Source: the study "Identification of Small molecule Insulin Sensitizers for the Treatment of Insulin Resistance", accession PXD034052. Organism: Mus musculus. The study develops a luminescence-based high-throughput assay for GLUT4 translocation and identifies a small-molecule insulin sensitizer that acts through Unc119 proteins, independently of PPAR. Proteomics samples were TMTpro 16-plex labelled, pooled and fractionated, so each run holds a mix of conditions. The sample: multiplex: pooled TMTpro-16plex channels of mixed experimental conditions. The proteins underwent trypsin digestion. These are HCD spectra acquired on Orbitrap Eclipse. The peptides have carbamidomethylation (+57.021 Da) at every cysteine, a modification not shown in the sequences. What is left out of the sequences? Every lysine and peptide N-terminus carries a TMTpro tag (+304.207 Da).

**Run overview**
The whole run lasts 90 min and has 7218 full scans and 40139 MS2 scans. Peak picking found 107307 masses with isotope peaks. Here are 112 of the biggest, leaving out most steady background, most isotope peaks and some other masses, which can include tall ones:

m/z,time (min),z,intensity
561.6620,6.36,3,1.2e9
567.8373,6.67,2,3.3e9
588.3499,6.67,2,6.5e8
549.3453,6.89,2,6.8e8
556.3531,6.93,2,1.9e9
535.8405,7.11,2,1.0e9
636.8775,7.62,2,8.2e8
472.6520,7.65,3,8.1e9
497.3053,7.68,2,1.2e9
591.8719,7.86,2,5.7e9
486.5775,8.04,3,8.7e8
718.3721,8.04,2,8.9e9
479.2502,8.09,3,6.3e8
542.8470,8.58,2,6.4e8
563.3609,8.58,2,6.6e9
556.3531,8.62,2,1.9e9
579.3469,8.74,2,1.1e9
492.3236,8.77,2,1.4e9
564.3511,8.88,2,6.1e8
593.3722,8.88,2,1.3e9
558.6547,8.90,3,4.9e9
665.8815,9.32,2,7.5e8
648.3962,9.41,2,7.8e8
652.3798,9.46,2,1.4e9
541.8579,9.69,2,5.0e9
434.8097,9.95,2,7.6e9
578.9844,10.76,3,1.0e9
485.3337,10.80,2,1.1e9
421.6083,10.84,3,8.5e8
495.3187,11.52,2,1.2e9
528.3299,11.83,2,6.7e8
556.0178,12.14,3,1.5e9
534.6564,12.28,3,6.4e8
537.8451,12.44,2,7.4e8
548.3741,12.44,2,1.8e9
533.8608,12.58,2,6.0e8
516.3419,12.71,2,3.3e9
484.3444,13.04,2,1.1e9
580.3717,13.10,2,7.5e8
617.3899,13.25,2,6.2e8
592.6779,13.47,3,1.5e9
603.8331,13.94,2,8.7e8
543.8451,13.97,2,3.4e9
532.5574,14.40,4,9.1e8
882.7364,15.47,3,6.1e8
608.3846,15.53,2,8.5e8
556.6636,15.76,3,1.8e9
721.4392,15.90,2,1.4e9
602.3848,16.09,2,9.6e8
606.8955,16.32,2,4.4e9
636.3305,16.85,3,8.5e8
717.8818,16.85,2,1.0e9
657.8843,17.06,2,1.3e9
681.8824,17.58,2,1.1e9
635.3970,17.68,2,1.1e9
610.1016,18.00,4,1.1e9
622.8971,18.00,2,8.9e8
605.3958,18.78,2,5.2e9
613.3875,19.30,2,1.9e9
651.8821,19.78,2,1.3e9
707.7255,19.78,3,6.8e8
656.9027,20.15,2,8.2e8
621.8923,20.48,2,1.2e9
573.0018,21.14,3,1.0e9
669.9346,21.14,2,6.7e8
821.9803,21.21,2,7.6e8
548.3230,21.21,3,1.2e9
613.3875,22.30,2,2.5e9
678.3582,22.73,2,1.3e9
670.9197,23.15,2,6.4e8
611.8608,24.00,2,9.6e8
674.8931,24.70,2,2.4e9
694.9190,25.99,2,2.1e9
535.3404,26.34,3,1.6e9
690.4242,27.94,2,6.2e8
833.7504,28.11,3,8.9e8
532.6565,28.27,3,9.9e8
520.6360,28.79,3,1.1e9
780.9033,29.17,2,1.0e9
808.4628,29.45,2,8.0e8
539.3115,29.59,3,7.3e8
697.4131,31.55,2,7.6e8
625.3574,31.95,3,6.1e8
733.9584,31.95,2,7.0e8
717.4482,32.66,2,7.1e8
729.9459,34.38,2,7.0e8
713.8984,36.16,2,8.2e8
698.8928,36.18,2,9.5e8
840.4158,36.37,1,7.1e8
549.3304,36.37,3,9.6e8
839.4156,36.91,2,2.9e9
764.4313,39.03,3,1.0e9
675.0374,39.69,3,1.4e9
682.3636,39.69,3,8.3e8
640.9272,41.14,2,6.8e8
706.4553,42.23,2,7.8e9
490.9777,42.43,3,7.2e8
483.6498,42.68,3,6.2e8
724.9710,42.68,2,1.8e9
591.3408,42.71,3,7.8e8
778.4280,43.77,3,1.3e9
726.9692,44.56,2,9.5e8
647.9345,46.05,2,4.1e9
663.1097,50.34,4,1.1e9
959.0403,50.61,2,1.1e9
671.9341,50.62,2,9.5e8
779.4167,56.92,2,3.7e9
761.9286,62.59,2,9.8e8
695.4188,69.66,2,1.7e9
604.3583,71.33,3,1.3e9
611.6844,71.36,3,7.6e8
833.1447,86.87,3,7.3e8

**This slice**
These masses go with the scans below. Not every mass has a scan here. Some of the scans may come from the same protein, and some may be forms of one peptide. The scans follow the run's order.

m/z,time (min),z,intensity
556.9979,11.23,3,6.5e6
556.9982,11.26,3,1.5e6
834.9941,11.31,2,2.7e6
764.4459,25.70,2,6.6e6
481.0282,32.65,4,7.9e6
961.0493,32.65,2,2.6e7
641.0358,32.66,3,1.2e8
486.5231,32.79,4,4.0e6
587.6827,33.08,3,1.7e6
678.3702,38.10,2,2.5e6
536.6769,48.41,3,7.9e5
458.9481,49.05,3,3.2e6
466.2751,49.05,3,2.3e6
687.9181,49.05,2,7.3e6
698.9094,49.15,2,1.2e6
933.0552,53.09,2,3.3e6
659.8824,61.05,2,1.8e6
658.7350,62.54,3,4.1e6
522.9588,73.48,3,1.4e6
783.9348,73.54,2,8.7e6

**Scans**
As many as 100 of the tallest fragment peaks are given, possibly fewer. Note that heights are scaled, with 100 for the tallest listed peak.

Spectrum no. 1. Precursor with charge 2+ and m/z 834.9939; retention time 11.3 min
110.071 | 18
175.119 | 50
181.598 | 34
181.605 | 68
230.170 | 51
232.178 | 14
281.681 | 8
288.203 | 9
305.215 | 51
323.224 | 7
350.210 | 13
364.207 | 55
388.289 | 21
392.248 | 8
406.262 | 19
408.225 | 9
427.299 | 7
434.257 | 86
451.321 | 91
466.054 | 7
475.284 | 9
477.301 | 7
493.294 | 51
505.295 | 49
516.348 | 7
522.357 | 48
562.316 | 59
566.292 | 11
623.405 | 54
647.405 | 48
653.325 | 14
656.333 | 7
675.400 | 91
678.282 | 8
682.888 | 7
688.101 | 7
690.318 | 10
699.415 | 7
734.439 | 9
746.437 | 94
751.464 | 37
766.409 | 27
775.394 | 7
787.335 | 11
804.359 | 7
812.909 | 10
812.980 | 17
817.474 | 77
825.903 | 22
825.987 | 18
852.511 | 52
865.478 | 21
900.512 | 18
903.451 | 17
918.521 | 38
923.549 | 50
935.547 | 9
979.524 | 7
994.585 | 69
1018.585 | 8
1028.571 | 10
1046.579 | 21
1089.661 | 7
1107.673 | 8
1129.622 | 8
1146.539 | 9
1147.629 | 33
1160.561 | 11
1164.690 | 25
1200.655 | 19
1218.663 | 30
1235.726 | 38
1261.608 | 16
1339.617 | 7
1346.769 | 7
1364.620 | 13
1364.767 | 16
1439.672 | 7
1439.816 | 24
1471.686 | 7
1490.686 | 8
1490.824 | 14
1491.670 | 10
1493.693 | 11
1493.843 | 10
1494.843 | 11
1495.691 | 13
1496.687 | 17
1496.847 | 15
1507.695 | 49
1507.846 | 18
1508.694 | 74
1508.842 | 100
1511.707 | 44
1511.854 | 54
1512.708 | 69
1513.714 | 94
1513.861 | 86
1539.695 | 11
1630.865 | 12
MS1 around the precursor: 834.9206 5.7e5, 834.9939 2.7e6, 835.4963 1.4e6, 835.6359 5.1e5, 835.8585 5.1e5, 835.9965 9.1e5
Assigned peaks:
451.321 → y1 +K
522.357 → y2 +A
623.405 → y3 +T
751.464 → y4 +Q
852.511 → y5 +T
923.549 → y6 +A
994.585 → y7 +A
1107.673 → y8 +I
1164.690 → y9 +G
1235.726 → y10 +A
434.257 → b1 +E
505.295 → b2 +A
562.316 → b3 +G
675.400 → b4 +I
746.437 → b5 +A
817.474 → b6 +A
918.521 → b7 +T
1046.579 → b8 +Q
1147.629 → b9 +T
1218.663 → b10 +A
734.439 → y4-NH3
1089.661 → y8-H2O
900.512 → b7-H2O
1028.571 → b8-H2O
1129.622 → b9-H2O
1200.655 → b10-H2O
406.262 → a1
477.301 → a2
647.405 → a4
1018.585 → a8
825.987 → precursor-H2O^2+
305.215 → tag ion
Sequence: EAGIAATQTAK
Conf.: confident, 99%

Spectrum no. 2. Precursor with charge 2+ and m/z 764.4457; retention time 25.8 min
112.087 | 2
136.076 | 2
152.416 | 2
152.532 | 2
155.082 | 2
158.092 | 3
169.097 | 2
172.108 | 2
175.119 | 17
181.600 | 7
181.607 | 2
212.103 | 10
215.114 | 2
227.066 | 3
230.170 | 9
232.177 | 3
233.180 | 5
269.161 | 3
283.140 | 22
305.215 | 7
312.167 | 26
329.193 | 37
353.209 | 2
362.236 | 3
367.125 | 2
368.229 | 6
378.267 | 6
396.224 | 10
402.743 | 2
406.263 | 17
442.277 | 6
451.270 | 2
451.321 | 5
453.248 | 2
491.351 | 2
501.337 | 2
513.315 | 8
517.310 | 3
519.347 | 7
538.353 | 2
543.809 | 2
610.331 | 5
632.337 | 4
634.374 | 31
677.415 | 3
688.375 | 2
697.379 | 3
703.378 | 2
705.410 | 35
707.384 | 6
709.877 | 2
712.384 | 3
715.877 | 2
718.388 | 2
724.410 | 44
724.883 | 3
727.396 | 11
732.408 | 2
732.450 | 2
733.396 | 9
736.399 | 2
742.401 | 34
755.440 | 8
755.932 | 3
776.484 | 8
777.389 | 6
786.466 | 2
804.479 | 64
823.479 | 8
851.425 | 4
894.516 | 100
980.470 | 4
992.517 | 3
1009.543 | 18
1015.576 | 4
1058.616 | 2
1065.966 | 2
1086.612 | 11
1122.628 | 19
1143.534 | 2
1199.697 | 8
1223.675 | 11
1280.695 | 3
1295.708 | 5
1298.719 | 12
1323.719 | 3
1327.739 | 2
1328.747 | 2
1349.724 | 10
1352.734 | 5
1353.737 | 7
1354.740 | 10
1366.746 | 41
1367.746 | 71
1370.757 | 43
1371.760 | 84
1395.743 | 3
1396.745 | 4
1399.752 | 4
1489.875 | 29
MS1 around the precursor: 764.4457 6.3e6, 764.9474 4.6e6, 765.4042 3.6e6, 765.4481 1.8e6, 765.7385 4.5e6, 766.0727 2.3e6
Assigned peaks:
175.119 → y1 +R
329.193 → y3 +PG
442.277 → y4 +I
513.315 → y5 +A
724.410 → y7 +PN
823.479 → y8 +V
894.516 → y9 +A
1009.543 → y10 +D
1122.628 → y11 +I
406.263 → b1 +T
519.347 → b2 +I
634.374 → b3 +D
705.410 → b4 +A
804.479 → b5 +V
1015.576 → b7 +PN
1086.612 → b8 +A
1199.697 → b9 +I
158.092 → y1-NH3
215.114 → y2-NH3
312.167 → y3-NH3
610.331 → y6-NH3
707.384 → y7-NH3
992.517 → y10-NH3
501.337 → b2-H2O
786.466 → b5-H2O
378.267 → a1
491.351 → a2
677.415 → a4
776.484 → a5
1058.616 → a8
755.440 → precursor-H2O^2+
755.932 → precursor-NH3^2+
155.082 → int(PG)
212.103 → int(PN)
283.140 → int(PNA)
396.224 → int(PNAI)
112.087 → imm R-NH3
305.215 → tag ion
Sequence: TIDAVPNAIPGR
Conf.: confident, 99%

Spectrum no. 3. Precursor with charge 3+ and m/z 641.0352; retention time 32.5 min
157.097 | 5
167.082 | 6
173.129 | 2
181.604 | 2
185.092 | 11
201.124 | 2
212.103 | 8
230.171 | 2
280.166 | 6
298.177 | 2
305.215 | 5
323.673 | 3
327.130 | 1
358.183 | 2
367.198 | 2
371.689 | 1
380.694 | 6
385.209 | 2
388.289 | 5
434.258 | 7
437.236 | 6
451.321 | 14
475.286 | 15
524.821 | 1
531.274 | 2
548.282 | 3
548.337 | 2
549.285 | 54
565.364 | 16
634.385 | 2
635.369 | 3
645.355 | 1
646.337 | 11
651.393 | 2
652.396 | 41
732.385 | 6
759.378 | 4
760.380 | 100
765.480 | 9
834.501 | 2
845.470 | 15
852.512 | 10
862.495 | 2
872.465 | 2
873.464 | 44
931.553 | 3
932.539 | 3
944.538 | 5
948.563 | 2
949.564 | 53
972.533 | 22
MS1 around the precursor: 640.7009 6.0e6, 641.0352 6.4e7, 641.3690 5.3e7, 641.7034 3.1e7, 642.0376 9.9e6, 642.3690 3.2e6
Assigned peaks:
451.321 → y1 +K
565.364 → y2 +N
652.396 → y3 +S
765.480 → y4 +I
852.512 → y5 +S
949.564 → y6 +P
475.286 → y6^2+
524.821 → y7^2+ +V
434.258 → b1 +E
549.285 → b2 +D
646.337 → b3 +P
760.380 → b4 +N
873.464 → b5 +L
972.533 → b6 +V
548.337 → y2-NH3
634.385 → y3-H2O
834.501 → y5-H2O
931.553 → y6-H2O
932.539 → y6-NH3
531.274 → b2-H2O
732.385 → a4
845.470 → a5
944.538 → a6
157.097 → int(PS-CO)
167.082 → int(PS-H2O)
173.129 → int(SI-CO)
185.092 → int(PS)
201.124 → int(SI)
212.103 → int(PN)
280.166 → int(PSI-H2O)
298.177 → int(PSI)
327.130 → int(DPN)
385.209 → int(PSIS)
305.215 → tag ion
Sequence: EDPNLVPSISNK
Conf.: confident, 99%

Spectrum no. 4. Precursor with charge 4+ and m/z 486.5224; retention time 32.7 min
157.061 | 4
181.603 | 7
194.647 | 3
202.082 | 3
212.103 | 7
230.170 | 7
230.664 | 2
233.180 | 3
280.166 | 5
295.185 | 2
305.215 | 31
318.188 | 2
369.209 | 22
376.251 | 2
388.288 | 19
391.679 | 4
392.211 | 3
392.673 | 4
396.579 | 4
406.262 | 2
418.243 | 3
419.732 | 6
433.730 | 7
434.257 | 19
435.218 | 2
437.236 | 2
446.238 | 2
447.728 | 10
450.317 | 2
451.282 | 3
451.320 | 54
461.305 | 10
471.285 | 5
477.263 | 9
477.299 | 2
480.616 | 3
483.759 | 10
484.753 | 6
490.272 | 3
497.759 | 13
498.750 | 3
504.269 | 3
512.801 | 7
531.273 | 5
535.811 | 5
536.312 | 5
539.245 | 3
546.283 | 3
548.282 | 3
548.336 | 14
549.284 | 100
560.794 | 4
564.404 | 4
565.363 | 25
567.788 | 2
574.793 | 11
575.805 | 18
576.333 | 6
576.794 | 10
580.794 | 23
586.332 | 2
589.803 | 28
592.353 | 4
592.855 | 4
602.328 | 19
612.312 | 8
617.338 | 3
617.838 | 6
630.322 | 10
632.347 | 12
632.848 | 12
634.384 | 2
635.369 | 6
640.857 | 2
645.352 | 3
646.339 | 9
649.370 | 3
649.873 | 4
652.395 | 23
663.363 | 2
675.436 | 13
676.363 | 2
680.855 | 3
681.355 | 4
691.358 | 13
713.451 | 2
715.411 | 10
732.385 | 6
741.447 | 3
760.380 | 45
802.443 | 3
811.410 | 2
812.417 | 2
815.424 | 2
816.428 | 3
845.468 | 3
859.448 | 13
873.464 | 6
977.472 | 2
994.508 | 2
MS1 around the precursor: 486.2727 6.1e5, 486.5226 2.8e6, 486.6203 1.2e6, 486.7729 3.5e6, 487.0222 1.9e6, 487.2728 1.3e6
Assigned peaks: no assignments
Sequence: unidentified

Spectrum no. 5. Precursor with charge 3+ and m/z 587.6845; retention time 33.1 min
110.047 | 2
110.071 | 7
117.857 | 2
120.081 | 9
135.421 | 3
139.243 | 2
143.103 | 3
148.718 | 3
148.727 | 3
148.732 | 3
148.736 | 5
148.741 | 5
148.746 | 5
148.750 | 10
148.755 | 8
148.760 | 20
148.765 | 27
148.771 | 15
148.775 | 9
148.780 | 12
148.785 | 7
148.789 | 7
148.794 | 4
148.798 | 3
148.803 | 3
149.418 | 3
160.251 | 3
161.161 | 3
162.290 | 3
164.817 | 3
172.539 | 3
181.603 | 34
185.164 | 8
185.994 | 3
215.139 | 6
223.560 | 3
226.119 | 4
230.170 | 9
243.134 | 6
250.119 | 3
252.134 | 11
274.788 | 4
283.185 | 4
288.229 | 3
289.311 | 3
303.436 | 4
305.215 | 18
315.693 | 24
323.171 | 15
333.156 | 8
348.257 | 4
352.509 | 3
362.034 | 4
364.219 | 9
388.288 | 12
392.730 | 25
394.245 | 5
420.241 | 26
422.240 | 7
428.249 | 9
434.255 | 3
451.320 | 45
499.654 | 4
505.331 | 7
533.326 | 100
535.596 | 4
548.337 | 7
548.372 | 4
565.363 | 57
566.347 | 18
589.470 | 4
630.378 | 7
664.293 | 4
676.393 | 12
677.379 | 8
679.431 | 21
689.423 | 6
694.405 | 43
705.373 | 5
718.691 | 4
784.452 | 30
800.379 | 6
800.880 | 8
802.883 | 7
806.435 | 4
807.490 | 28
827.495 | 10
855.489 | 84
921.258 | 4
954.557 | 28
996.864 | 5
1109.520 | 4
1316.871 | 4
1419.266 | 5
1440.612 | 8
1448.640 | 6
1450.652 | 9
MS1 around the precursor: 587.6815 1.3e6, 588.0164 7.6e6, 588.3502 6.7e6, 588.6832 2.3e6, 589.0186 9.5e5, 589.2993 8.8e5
Assigned peaks:
451.320 → y1 +K
565.363 → y2 +N
283.185 → y2^2+
694.405 → y3 +E
807.490 → y4 +L
420.241 → b1 +D
533.326 → b2 +I
630.378 → b3 +P
784.452 → b5 +PG
855.489 → b6 +A
954.557 → b7 +V
548.337 → y2-NH3
676.393 → y3-H2O
677.379 → y3-NH3
505.331 → a2
827.495 → a6
215.139 → int(LE-CO)
226.119 → int(PGA)
243.134 → int(LE)
252.134 → int(PPG)
323.171 → int(PPGA)
422.240 → int(PPGAV)
305.215 → tag ion
Sequence: DIPPGAVLENK
Conf.: confident, 99%

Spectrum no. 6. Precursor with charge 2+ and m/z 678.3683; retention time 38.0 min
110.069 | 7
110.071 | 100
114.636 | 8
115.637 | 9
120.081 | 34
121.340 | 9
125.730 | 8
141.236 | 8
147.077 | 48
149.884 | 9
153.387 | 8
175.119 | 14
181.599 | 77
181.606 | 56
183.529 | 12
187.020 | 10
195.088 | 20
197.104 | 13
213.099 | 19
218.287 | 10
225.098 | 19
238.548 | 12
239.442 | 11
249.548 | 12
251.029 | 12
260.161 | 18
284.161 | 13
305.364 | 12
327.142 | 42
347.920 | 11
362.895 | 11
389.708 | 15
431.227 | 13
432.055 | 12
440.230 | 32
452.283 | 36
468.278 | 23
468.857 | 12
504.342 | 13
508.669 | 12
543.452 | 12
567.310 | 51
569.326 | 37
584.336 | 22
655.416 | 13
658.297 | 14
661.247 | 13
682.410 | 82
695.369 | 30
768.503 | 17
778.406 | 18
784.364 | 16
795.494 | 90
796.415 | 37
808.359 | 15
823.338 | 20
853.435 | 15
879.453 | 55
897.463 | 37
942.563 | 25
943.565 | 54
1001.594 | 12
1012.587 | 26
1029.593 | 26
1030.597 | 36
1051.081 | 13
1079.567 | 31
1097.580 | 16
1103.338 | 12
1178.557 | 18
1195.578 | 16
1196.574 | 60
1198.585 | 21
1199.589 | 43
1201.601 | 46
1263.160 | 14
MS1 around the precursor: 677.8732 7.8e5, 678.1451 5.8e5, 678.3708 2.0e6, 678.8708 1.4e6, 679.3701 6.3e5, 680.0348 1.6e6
Assigned peaks:
327.142 → y3 +HGN
468.278 → b1 +Y
569.326 → b2 +T
682.410 → b3 +L
795.494 → b4 +L
942.563 → b5 +F
1029.593 → b6 +S
1001.594 → a6
110.071 → imm H
120.081 → imm F
Sequence: YTLLFSHGN
Conf.: confident, 98%

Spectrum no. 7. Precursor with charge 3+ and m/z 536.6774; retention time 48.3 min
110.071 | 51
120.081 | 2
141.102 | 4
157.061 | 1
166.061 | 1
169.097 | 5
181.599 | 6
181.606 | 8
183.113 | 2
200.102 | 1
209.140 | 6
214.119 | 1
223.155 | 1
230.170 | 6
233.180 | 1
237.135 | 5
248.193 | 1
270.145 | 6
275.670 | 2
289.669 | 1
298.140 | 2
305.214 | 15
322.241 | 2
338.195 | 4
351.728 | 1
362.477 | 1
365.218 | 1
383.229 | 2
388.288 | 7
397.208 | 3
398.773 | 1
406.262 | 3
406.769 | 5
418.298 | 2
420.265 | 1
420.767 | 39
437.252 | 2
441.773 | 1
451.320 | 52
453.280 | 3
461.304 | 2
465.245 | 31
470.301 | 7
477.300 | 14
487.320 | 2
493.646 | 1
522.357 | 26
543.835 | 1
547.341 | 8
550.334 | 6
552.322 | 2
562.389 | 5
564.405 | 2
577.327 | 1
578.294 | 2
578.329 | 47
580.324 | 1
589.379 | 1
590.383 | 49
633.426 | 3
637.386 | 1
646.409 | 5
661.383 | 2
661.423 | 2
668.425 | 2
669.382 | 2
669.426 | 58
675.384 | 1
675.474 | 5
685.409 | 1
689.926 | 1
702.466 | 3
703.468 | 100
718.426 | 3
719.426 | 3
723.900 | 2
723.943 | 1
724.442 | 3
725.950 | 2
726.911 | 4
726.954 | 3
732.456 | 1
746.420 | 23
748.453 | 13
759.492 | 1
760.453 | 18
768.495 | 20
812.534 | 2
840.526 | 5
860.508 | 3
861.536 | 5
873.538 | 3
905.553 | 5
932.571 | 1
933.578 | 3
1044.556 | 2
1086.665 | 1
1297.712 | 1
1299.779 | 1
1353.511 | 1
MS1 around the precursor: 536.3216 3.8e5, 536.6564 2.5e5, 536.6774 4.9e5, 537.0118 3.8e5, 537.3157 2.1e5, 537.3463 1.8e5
Assigned peaks:
451.320 → y1 +K
522.357 → y2 +A
669.426 → y3 +F
768.495 → y4 +V
905.553 → y5 +H
453.280 → y5^2+
406.262 → b1 +T
477.300 → b2 +A
590.383 → b3 +L
703.468 → b4 +L
840.526 → b5 +H
420.767 → b5^2+
470.301 → b6^2+ +V
1086.665 → b7 +F
543.835 → b7^2+
562.389 → a3
675.474 → a4
812.534 → a5
209.140 → int(HV-CO)
237.135 → int(HV)
110.071 → imm H
120.081 → imm F
305.214 → tag ion
Sequence: TALLHVFAK
Conf.: confident, 99%

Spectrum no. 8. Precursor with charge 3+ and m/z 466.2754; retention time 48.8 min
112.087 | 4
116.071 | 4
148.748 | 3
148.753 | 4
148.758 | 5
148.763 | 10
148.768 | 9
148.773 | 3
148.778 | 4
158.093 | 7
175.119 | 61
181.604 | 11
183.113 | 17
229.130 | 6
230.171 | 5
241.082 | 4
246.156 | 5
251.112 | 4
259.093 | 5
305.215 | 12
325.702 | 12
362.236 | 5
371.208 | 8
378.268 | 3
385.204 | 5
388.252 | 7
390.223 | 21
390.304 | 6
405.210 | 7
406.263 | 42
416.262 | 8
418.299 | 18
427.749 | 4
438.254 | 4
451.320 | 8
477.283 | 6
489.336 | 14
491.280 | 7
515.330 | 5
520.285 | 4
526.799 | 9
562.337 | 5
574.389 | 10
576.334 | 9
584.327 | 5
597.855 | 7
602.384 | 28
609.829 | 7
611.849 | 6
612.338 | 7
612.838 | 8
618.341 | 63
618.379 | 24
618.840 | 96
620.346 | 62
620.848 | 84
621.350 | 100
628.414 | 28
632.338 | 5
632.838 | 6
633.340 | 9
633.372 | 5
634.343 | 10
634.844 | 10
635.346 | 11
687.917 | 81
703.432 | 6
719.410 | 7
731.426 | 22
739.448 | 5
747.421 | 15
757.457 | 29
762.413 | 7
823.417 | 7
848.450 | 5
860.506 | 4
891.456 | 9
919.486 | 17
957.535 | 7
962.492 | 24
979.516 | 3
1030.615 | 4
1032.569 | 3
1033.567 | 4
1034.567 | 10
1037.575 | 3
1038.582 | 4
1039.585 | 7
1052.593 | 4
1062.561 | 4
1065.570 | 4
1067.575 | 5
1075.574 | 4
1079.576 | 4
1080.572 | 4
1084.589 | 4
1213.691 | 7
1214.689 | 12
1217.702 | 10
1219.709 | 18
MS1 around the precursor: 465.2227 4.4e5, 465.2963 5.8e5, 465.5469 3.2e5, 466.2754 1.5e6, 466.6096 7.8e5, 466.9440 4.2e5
Assigned peaks:
175.119 → y1 +R
246.156 → y2 +A
416.262 → y4 +AV
515.330 → y5 +V
628.414 → y6 +L
390.223 → y7^2+ +E(na)
979.516 → y9 +AE
418.299 → b1 +I
489.336 → b2 +A
618.379 → b3 +E
1052.593 → b7
158.093 → y1-NH3
229.130 → y2-NH3
762.413 → y7-NH3
891.456 → y8-NH3
962.492 → y9-NH3
390.304 → a1
112.087 → imm R-NH3
305.215 → tag ion
Sequence: IAEELVAVAR + a sodium ion in place of a proton (+21.982 Da) (site open)
Conf.: fairly confident, 90%

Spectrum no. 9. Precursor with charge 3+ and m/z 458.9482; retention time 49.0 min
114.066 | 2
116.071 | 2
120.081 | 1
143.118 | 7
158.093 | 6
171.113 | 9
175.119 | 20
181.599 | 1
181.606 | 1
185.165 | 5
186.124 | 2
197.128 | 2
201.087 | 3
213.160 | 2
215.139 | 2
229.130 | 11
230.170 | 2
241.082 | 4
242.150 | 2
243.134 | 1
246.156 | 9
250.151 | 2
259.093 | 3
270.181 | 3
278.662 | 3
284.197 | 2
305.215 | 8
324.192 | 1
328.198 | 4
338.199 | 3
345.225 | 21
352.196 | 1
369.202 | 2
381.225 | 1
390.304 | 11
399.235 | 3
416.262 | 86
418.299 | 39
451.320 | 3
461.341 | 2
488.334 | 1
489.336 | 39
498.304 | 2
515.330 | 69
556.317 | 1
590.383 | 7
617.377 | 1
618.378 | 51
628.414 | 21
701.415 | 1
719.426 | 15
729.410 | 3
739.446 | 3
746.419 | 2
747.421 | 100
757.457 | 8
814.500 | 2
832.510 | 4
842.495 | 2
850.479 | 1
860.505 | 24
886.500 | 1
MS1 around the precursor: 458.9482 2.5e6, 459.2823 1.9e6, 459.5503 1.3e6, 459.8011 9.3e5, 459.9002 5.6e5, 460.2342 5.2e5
Compared with scan 8, the neutral mass is about 21.98 Da lighter. Shared peaks include scan 8's b1, b2, b3, y1, y2, y4, y5 and y6.
Assigned peaks:
175.119 → y1 +R
246.156 → y2 +A
345.225 → y3 +V
416.262 → y4 +A
515.330 → y5 +V
628.414 → y6 +L
757.457 → y7 +E
886.500 → y8 +E
418.299 → b1 +I
489.336 → b2 +A
618.378 → b3 +E
747.421 → b4 +E
860.505 → b5 +L
158.093 → y1-NH3
229.130 → y2-NH3
328.198 → y3-NH3
399.235 → y4-NH3
498.304 → y5-NH3
739.446 → y7-H2O
729.410 → b4-H2O
842.495 → b5-H2O
390.304 → a1
461.341 → a2
590.383 → a3
719.426 → a4
832.510 → a5
143.118 → int(VA-CO)
171.113 → int(VA)
185.165 → int(LV-CO)
201.087 → int(AE)
213.160 → int(LV)
215.139 → int(EL-CO)
241.082 → int(EE-H2O)
242.150 → int(AVA)
243.134 → int(EL)
259.093 → int(EE)
270.181 → int(VAV)
284.197 → int(LVA)
305.215 → tag ion
Sequence: IAEELVAVAR
Conf.: confident, 99%

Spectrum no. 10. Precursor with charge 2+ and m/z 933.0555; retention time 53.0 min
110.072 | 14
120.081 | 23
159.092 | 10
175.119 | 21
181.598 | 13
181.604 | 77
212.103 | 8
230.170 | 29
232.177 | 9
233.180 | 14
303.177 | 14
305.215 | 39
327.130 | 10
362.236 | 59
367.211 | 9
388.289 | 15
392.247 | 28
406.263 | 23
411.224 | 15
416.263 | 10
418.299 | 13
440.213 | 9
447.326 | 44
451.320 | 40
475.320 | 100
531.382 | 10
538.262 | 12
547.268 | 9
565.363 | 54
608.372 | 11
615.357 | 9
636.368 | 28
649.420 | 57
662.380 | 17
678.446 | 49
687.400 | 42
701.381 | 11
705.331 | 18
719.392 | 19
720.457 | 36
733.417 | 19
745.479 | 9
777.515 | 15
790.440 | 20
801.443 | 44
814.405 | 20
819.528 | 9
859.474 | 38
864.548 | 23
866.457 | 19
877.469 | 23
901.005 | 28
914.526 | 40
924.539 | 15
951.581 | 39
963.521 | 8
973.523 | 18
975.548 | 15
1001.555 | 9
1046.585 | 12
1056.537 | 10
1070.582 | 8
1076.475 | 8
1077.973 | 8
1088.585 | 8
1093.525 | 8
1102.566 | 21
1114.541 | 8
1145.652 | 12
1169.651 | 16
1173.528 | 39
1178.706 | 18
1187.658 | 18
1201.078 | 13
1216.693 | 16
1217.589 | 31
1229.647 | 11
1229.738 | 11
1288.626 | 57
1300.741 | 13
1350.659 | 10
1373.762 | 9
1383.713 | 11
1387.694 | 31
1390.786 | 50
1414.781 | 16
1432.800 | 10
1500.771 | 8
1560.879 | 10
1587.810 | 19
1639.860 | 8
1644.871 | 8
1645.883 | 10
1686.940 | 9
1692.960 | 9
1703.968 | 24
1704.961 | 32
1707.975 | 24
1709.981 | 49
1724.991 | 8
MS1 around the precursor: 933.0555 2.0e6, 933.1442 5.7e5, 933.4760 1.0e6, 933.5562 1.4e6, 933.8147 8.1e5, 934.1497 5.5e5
Assigned peaks:
451.320 → y1 +K
565.363 → y2 +N
678.446 → y3 +L
777.515 → y4 +V
864.548 → y5 +S
951.581 → y6 +S
1178.706 → y8 +NI
1390.786 → y10 +PD
362.236 → b1 +G
475.320 → b2 +L
687.400 → b4 +PD
801.443 → b5 +N
914.526 → b6 +I
1001.555 → b7 +S
1088.585 → b8 +S
1187.658 → b9 +V
1300.741 → b10 +L
1414.781 → b11 +N
1373.762 → y10-NH3
1070.582 → b8-H2O
1169.651 → b9-H2O
447.326 → a2
924.539 → precursor-NH3^2+
327.130 → int(PDN)
440.213 → int(LPDN)
305.215 → tag ion
Sequence: GLPDNISSVLNK
Conf.: confident, 99%
Further peaks fit a co-eluting peptide: TPESFVLADM(ox)PVRPEWHELPNQEWSEQR, charge 4, m/z 932.71; its peaks: y1 175.119, y2 303.177, y5 705.331, b4 719.392, b5 866.457, y8 1076.475, y9 1173.528

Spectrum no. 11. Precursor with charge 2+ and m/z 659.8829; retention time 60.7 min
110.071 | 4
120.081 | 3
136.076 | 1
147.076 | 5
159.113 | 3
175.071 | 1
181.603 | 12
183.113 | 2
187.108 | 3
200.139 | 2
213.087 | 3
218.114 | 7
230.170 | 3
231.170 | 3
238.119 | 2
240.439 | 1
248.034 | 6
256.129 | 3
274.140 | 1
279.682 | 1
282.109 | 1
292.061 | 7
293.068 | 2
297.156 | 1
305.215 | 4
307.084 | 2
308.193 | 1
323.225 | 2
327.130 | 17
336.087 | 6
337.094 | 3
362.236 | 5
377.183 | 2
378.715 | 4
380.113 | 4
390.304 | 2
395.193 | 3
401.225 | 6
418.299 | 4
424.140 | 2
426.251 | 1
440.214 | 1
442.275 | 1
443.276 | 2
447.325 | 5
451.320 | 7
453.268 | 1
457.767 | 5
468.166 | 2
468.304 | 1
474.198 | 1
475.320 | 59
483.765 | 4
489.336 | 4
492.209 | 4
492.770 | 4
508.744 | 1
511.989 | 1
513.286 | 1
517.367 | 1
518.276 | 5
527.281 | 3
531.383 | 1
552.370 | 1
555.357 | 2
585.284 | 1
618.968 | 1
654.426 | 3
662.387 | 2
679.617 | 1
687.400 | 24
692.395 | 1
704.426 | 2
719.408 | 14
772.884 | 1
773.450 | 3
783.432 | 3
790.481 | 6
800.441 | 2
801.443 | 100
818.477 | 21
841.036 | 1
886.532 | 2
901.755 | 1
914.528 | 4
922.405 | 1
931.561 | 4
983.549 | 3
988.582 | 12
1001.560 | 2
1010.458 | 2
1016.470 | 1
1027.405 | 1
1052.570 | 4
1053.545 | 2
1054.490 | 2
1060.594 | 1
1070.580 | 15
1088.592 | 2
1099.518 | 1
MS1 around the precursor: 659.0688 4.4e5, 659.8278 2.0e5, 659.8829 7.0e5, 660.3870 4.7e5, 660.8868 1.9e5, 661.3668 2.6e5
Relative to scan 10, the neutral mass is about 546.35 Da lighter. Shared peaks include that scan's b1, b2, b4, b5, b6, b7 and b8. Moved by the same mass: scan 10's y4 to 231.170 (y2 here).
Assigned peaks:
231.170 → y2 +VL
362.236 → b1 +G
475.320 → b2 +L
687.400 → b4 +PD
801.443 → b5 +N
914.528 → b6 +I
1001.560 → b7 +S
1088.592 → b8 +S
783.432 → b5-H2O
983.549 → b7-H2O
1070.580 → b8-H2O
447.325 → a2
773.450 → a5
886.532 → a6
1060.594 → a8
147.076 → int(SS-CO)
159.113 → int(SV-CO)
175.071 → int(SS)
187.108 → int(SV)
213.087 → int(PD)
256.129 → int(SSV-H2O)
274.140 → int(SSV)
327.130 → int(PDN)
440.214 → int(LPDN)
305.215 → tag ion
Sequence: GLPDNISSVL
Conf.: confident, 99%

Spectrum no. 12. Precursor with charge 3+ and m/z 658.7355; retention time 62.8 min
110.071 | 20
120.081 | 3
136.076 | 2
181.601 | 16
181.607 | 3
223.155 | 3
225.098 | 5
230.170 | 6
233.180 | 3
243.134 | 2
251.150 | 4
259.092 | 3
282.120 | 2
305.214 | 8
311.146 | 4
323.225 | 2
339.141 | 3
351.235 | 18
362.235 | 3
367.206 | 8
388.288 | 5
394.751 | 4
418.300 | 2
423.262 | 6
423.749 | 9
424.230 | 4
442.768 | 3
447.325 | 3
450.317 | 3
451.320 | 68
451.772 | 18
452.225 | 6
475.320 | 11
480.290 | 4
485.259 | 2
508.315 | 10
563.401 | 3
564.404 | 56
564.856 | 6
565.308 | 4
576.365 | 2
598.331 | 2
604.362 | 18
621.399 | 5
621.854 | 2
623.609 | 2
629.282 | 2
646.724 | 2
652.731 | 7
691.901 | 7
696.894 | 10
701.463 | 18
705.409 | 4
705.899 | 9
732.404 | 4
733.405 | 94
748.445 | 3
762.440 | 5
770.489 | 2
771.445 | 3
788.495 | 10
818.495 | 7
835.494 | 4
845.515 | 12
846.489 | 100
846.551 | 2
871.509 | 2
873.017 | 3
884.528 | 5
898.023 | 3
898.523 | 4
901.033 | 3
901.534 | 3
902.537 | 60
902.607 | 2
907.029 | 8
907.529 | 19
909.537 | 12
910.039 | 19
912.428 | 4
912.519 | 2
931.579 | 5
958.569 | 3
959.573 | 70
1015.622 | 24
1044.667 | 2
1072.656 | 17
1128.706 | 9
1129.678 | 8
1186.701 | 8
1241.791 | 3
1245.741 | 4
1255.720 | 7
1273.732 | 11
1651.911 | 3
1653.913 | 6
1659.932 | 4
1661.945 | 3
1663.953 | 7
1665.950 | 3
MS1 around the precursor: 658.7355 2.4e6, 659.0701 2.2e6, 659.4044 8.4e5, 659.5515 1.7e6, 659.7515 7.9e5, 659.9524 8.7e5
Assigned peaks:
451.320 → y1 +K
564.404 → y2 +L
701.463 → y3 +H
351.235 → y3^2+
788.495 → y4 +S
394.751 → y4^2+
845.515 → y5 +G
423.262 → y5^2+
902.537 → y6 +G
451.772 → y6^2+
1015.622 → y7 +I
508.315 → y7^2+
1128.706 → y8 +L
564.856 → y8^2+
1241.791 → y9 +L
621.399 → y9^2+
362.235 → b1 +G
475.320 → b2 +L
604.362 → b3 +E
733.405 → b4 +E
846.489 → b5 +L
959.573 → b6 +L
1072.656 → b7 +I
1129.678 → b8 +G
1186.701 → b9 +G
1273.732 → b10 +S
705.899 → b11^2+ +H
762.440 → b12^2+ +L
770.489 → y4-H2O
884.528 → y6-H2O
442.768 → y6-H2O^2+
1255.720 → b10-H2O
696.894 → b11-H2O^2+
447.325 → a2
576.365 → a3
705.409 → a4
818.495 → a5
931.579 → a6
1044.667 → a7
1245.741 → a10
652.731 → precursor-H2O^3+
223.155 → int(HL-CO)
225.098 → int(SH)
243.134 → int(LE)
251.150 → int(HL)
259.092 → int(EE)
282.120 → int(GSH)
339.141 → int(GGSH)
485.259 → int(LEEL)
110.071 → imm H
305.214 → tag ion
Sequence: GLEELLIGGSHLK
Conf.: confident, 99%

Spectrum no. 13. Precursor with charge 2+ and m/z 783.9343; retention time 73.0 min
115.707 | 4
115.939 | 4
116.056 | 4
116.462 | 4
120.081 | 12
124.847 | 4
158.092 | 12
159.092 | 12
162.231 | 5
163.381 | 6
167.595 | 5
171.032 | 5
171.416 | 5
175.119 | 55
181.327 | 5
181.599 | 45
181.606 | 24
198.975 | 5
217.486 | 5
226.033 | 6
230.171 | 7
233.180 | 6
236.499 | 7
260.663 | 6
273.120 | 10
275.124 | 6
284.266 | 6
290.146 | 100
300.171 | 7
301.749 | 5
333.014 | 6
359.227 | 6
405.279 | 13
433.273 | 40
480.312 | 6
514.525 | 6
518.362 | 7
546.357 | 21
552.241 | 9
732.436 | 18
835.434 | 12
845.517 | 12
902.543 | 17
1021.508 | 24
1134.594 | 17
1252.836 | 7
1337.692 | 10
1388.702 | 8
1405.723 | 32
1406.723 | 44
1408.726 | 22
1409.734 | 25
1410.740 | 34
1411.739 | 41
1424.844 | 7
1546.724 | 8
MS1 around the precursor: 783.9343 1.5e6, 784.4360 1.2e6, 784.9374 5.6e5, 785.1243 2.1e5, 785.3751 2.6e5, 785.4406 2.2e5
Assigned peaks:
175.119 → y1 +R
290.146 → y2 +D
552.241 → y4 +FD
835.434 → y7 +LGL
1021.508 → y8 +W
1134.594 → y9 +I
433.273 → b1 +Q
546.357 → b2 +I
732.436 → b3 +W
845.517 → b4 +L
902.543 → b5 +G
158.092 → y1-NH3
273.120 → y2-NH3
405.279 → a1
518.362 → a2
300.171 → int(IW)
120.081 → imm F
159.092 → imm W
Sequence: QIWLGLFDDR
Conf.: confident, 99%

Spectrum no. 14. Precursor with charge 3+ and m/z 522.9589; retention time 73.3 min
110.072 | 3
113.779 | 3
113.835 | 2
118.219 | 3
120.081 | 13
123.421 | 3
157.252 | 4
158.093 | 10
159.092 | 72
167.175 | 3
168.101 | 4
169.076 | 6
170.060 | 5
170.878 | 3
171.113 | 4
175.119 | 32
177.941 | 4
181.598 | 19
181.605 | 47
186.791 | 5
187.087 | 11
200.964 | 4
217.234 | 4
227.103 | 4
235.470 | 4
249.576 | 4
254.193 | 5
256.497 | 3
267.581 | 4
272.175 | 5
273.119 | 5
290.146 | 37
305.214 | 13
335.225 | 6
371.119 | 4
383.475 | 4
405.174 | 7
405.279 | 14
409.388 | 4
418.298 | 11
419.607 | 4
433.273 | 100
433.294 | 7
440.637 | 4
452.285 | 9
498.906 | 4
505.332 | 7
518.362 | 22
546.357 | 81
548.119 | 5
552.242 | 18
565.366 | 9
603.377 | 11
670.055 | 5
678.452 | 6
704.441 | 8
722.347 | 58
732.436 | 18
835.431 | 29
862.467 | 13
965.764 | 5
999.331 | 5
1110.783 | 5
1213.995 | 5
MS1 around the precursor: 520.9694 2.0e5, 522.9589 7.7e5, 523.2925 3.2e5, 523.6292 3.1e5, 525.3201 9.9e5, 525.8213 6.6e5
Same neutral mass as scan 13, at another charge and at about the same time. The peaks in common include scan 13's b1, b2, b3, y1, y2, y4 and y7.
Assigned peaks:
175.119 → y1 +R
290.146 → y2 +D
405.174 → y3 +D
552.242 → y4 +F
722.347 → y6 +GL
835.431 → y7 +L
433.273 → b1 +Q
546.357 → b2 +I
732.436 → b3 +W
158.093 → y1-NH3
273.119 → y2-NH3
405.279 → a1
518.362 → a2
704.441 → a3
171.113 → int(LG)
120.081 → imm F
159.092 → imm W
305.214 → tag ion
Sequence: QIWLGLFDDR
Conf.: confident, 99%

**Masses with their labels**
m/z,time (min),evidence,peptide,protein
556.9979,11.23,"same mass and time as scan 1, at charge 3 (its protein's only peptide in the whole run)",EAGIAATQTAK,Chlsn (rests on one peptide)
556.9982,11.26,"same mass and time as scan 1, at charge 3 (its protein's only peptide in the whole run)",EAGIAATQTAK,Chlsn (rests on one peptide)
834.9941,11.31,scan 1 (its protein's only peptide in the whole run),EAGIAATQTAK,Chlsn (rests on one peptide)
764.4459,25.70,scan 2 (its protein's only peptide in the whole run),TIDAVPNAIPGR,Znf207 (rests on one peptide)
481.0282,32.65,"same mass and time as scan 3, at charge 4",EDPNLVPSISNK,Cox5b
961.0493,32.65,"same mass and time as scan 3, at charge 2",EDPNLVPSISNK,Cox5b
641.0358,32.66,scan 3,EDPNLVPSISNK,Cox5b
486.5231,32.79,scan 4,no label,-
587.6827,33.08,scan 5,DIPPGAVLENK,Ugp2
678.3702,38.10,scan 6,YTLLFSHGN,Abhd17b (or a close relative)
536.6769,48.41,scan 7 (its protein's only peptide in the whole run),TALLHVFAK,Rnd3 (rests on one peptide)
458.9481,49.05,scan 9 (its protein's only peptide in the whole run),IAEELVAVAR,Ppm1f (rests on one peptide)
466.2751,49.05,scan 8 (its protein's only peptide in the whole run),IAEELVAVAR with a sodium ion in place of a proton (+21.982 Da) (unlocalised),Ppm1f (rests on one peptide)
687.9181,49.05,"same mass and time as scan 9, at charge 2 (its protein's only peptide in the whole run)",IAEELVAVAR,Ppm1f (rests on one peptide)
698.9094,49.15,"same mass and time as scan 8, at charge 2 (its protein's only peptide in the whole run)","IAEELVAVAR, carrying a sodium ion in place of a proton (+21.982 Da) at an undetermined site",Ppm1f (rests on one peptide)
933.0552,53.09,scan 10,GLPDNISSVLNK,Ugp2
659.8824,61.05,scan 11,GLPDNISSVL,Ugp2
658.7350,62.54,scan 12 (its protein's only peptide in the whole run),GLEELLIGGSHLK,Col6a1 (rests on one peptide)
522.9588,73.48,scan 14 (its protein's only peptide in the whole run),QIWLGLFDDR,Agfg1 (rests on one peptide)
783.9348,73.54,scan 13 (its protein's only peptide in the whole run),QIWLGLFDDR,Agfg1 (rests on one peptide)

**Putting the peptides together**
- Scans 5, 10 and 11: 3 peptides of UTP--glucose-1-phosphate uridylyltransferase (Ugp2, Q91ZJ5). These scans cover residues 96-107 and 487-497 of its 508 residues.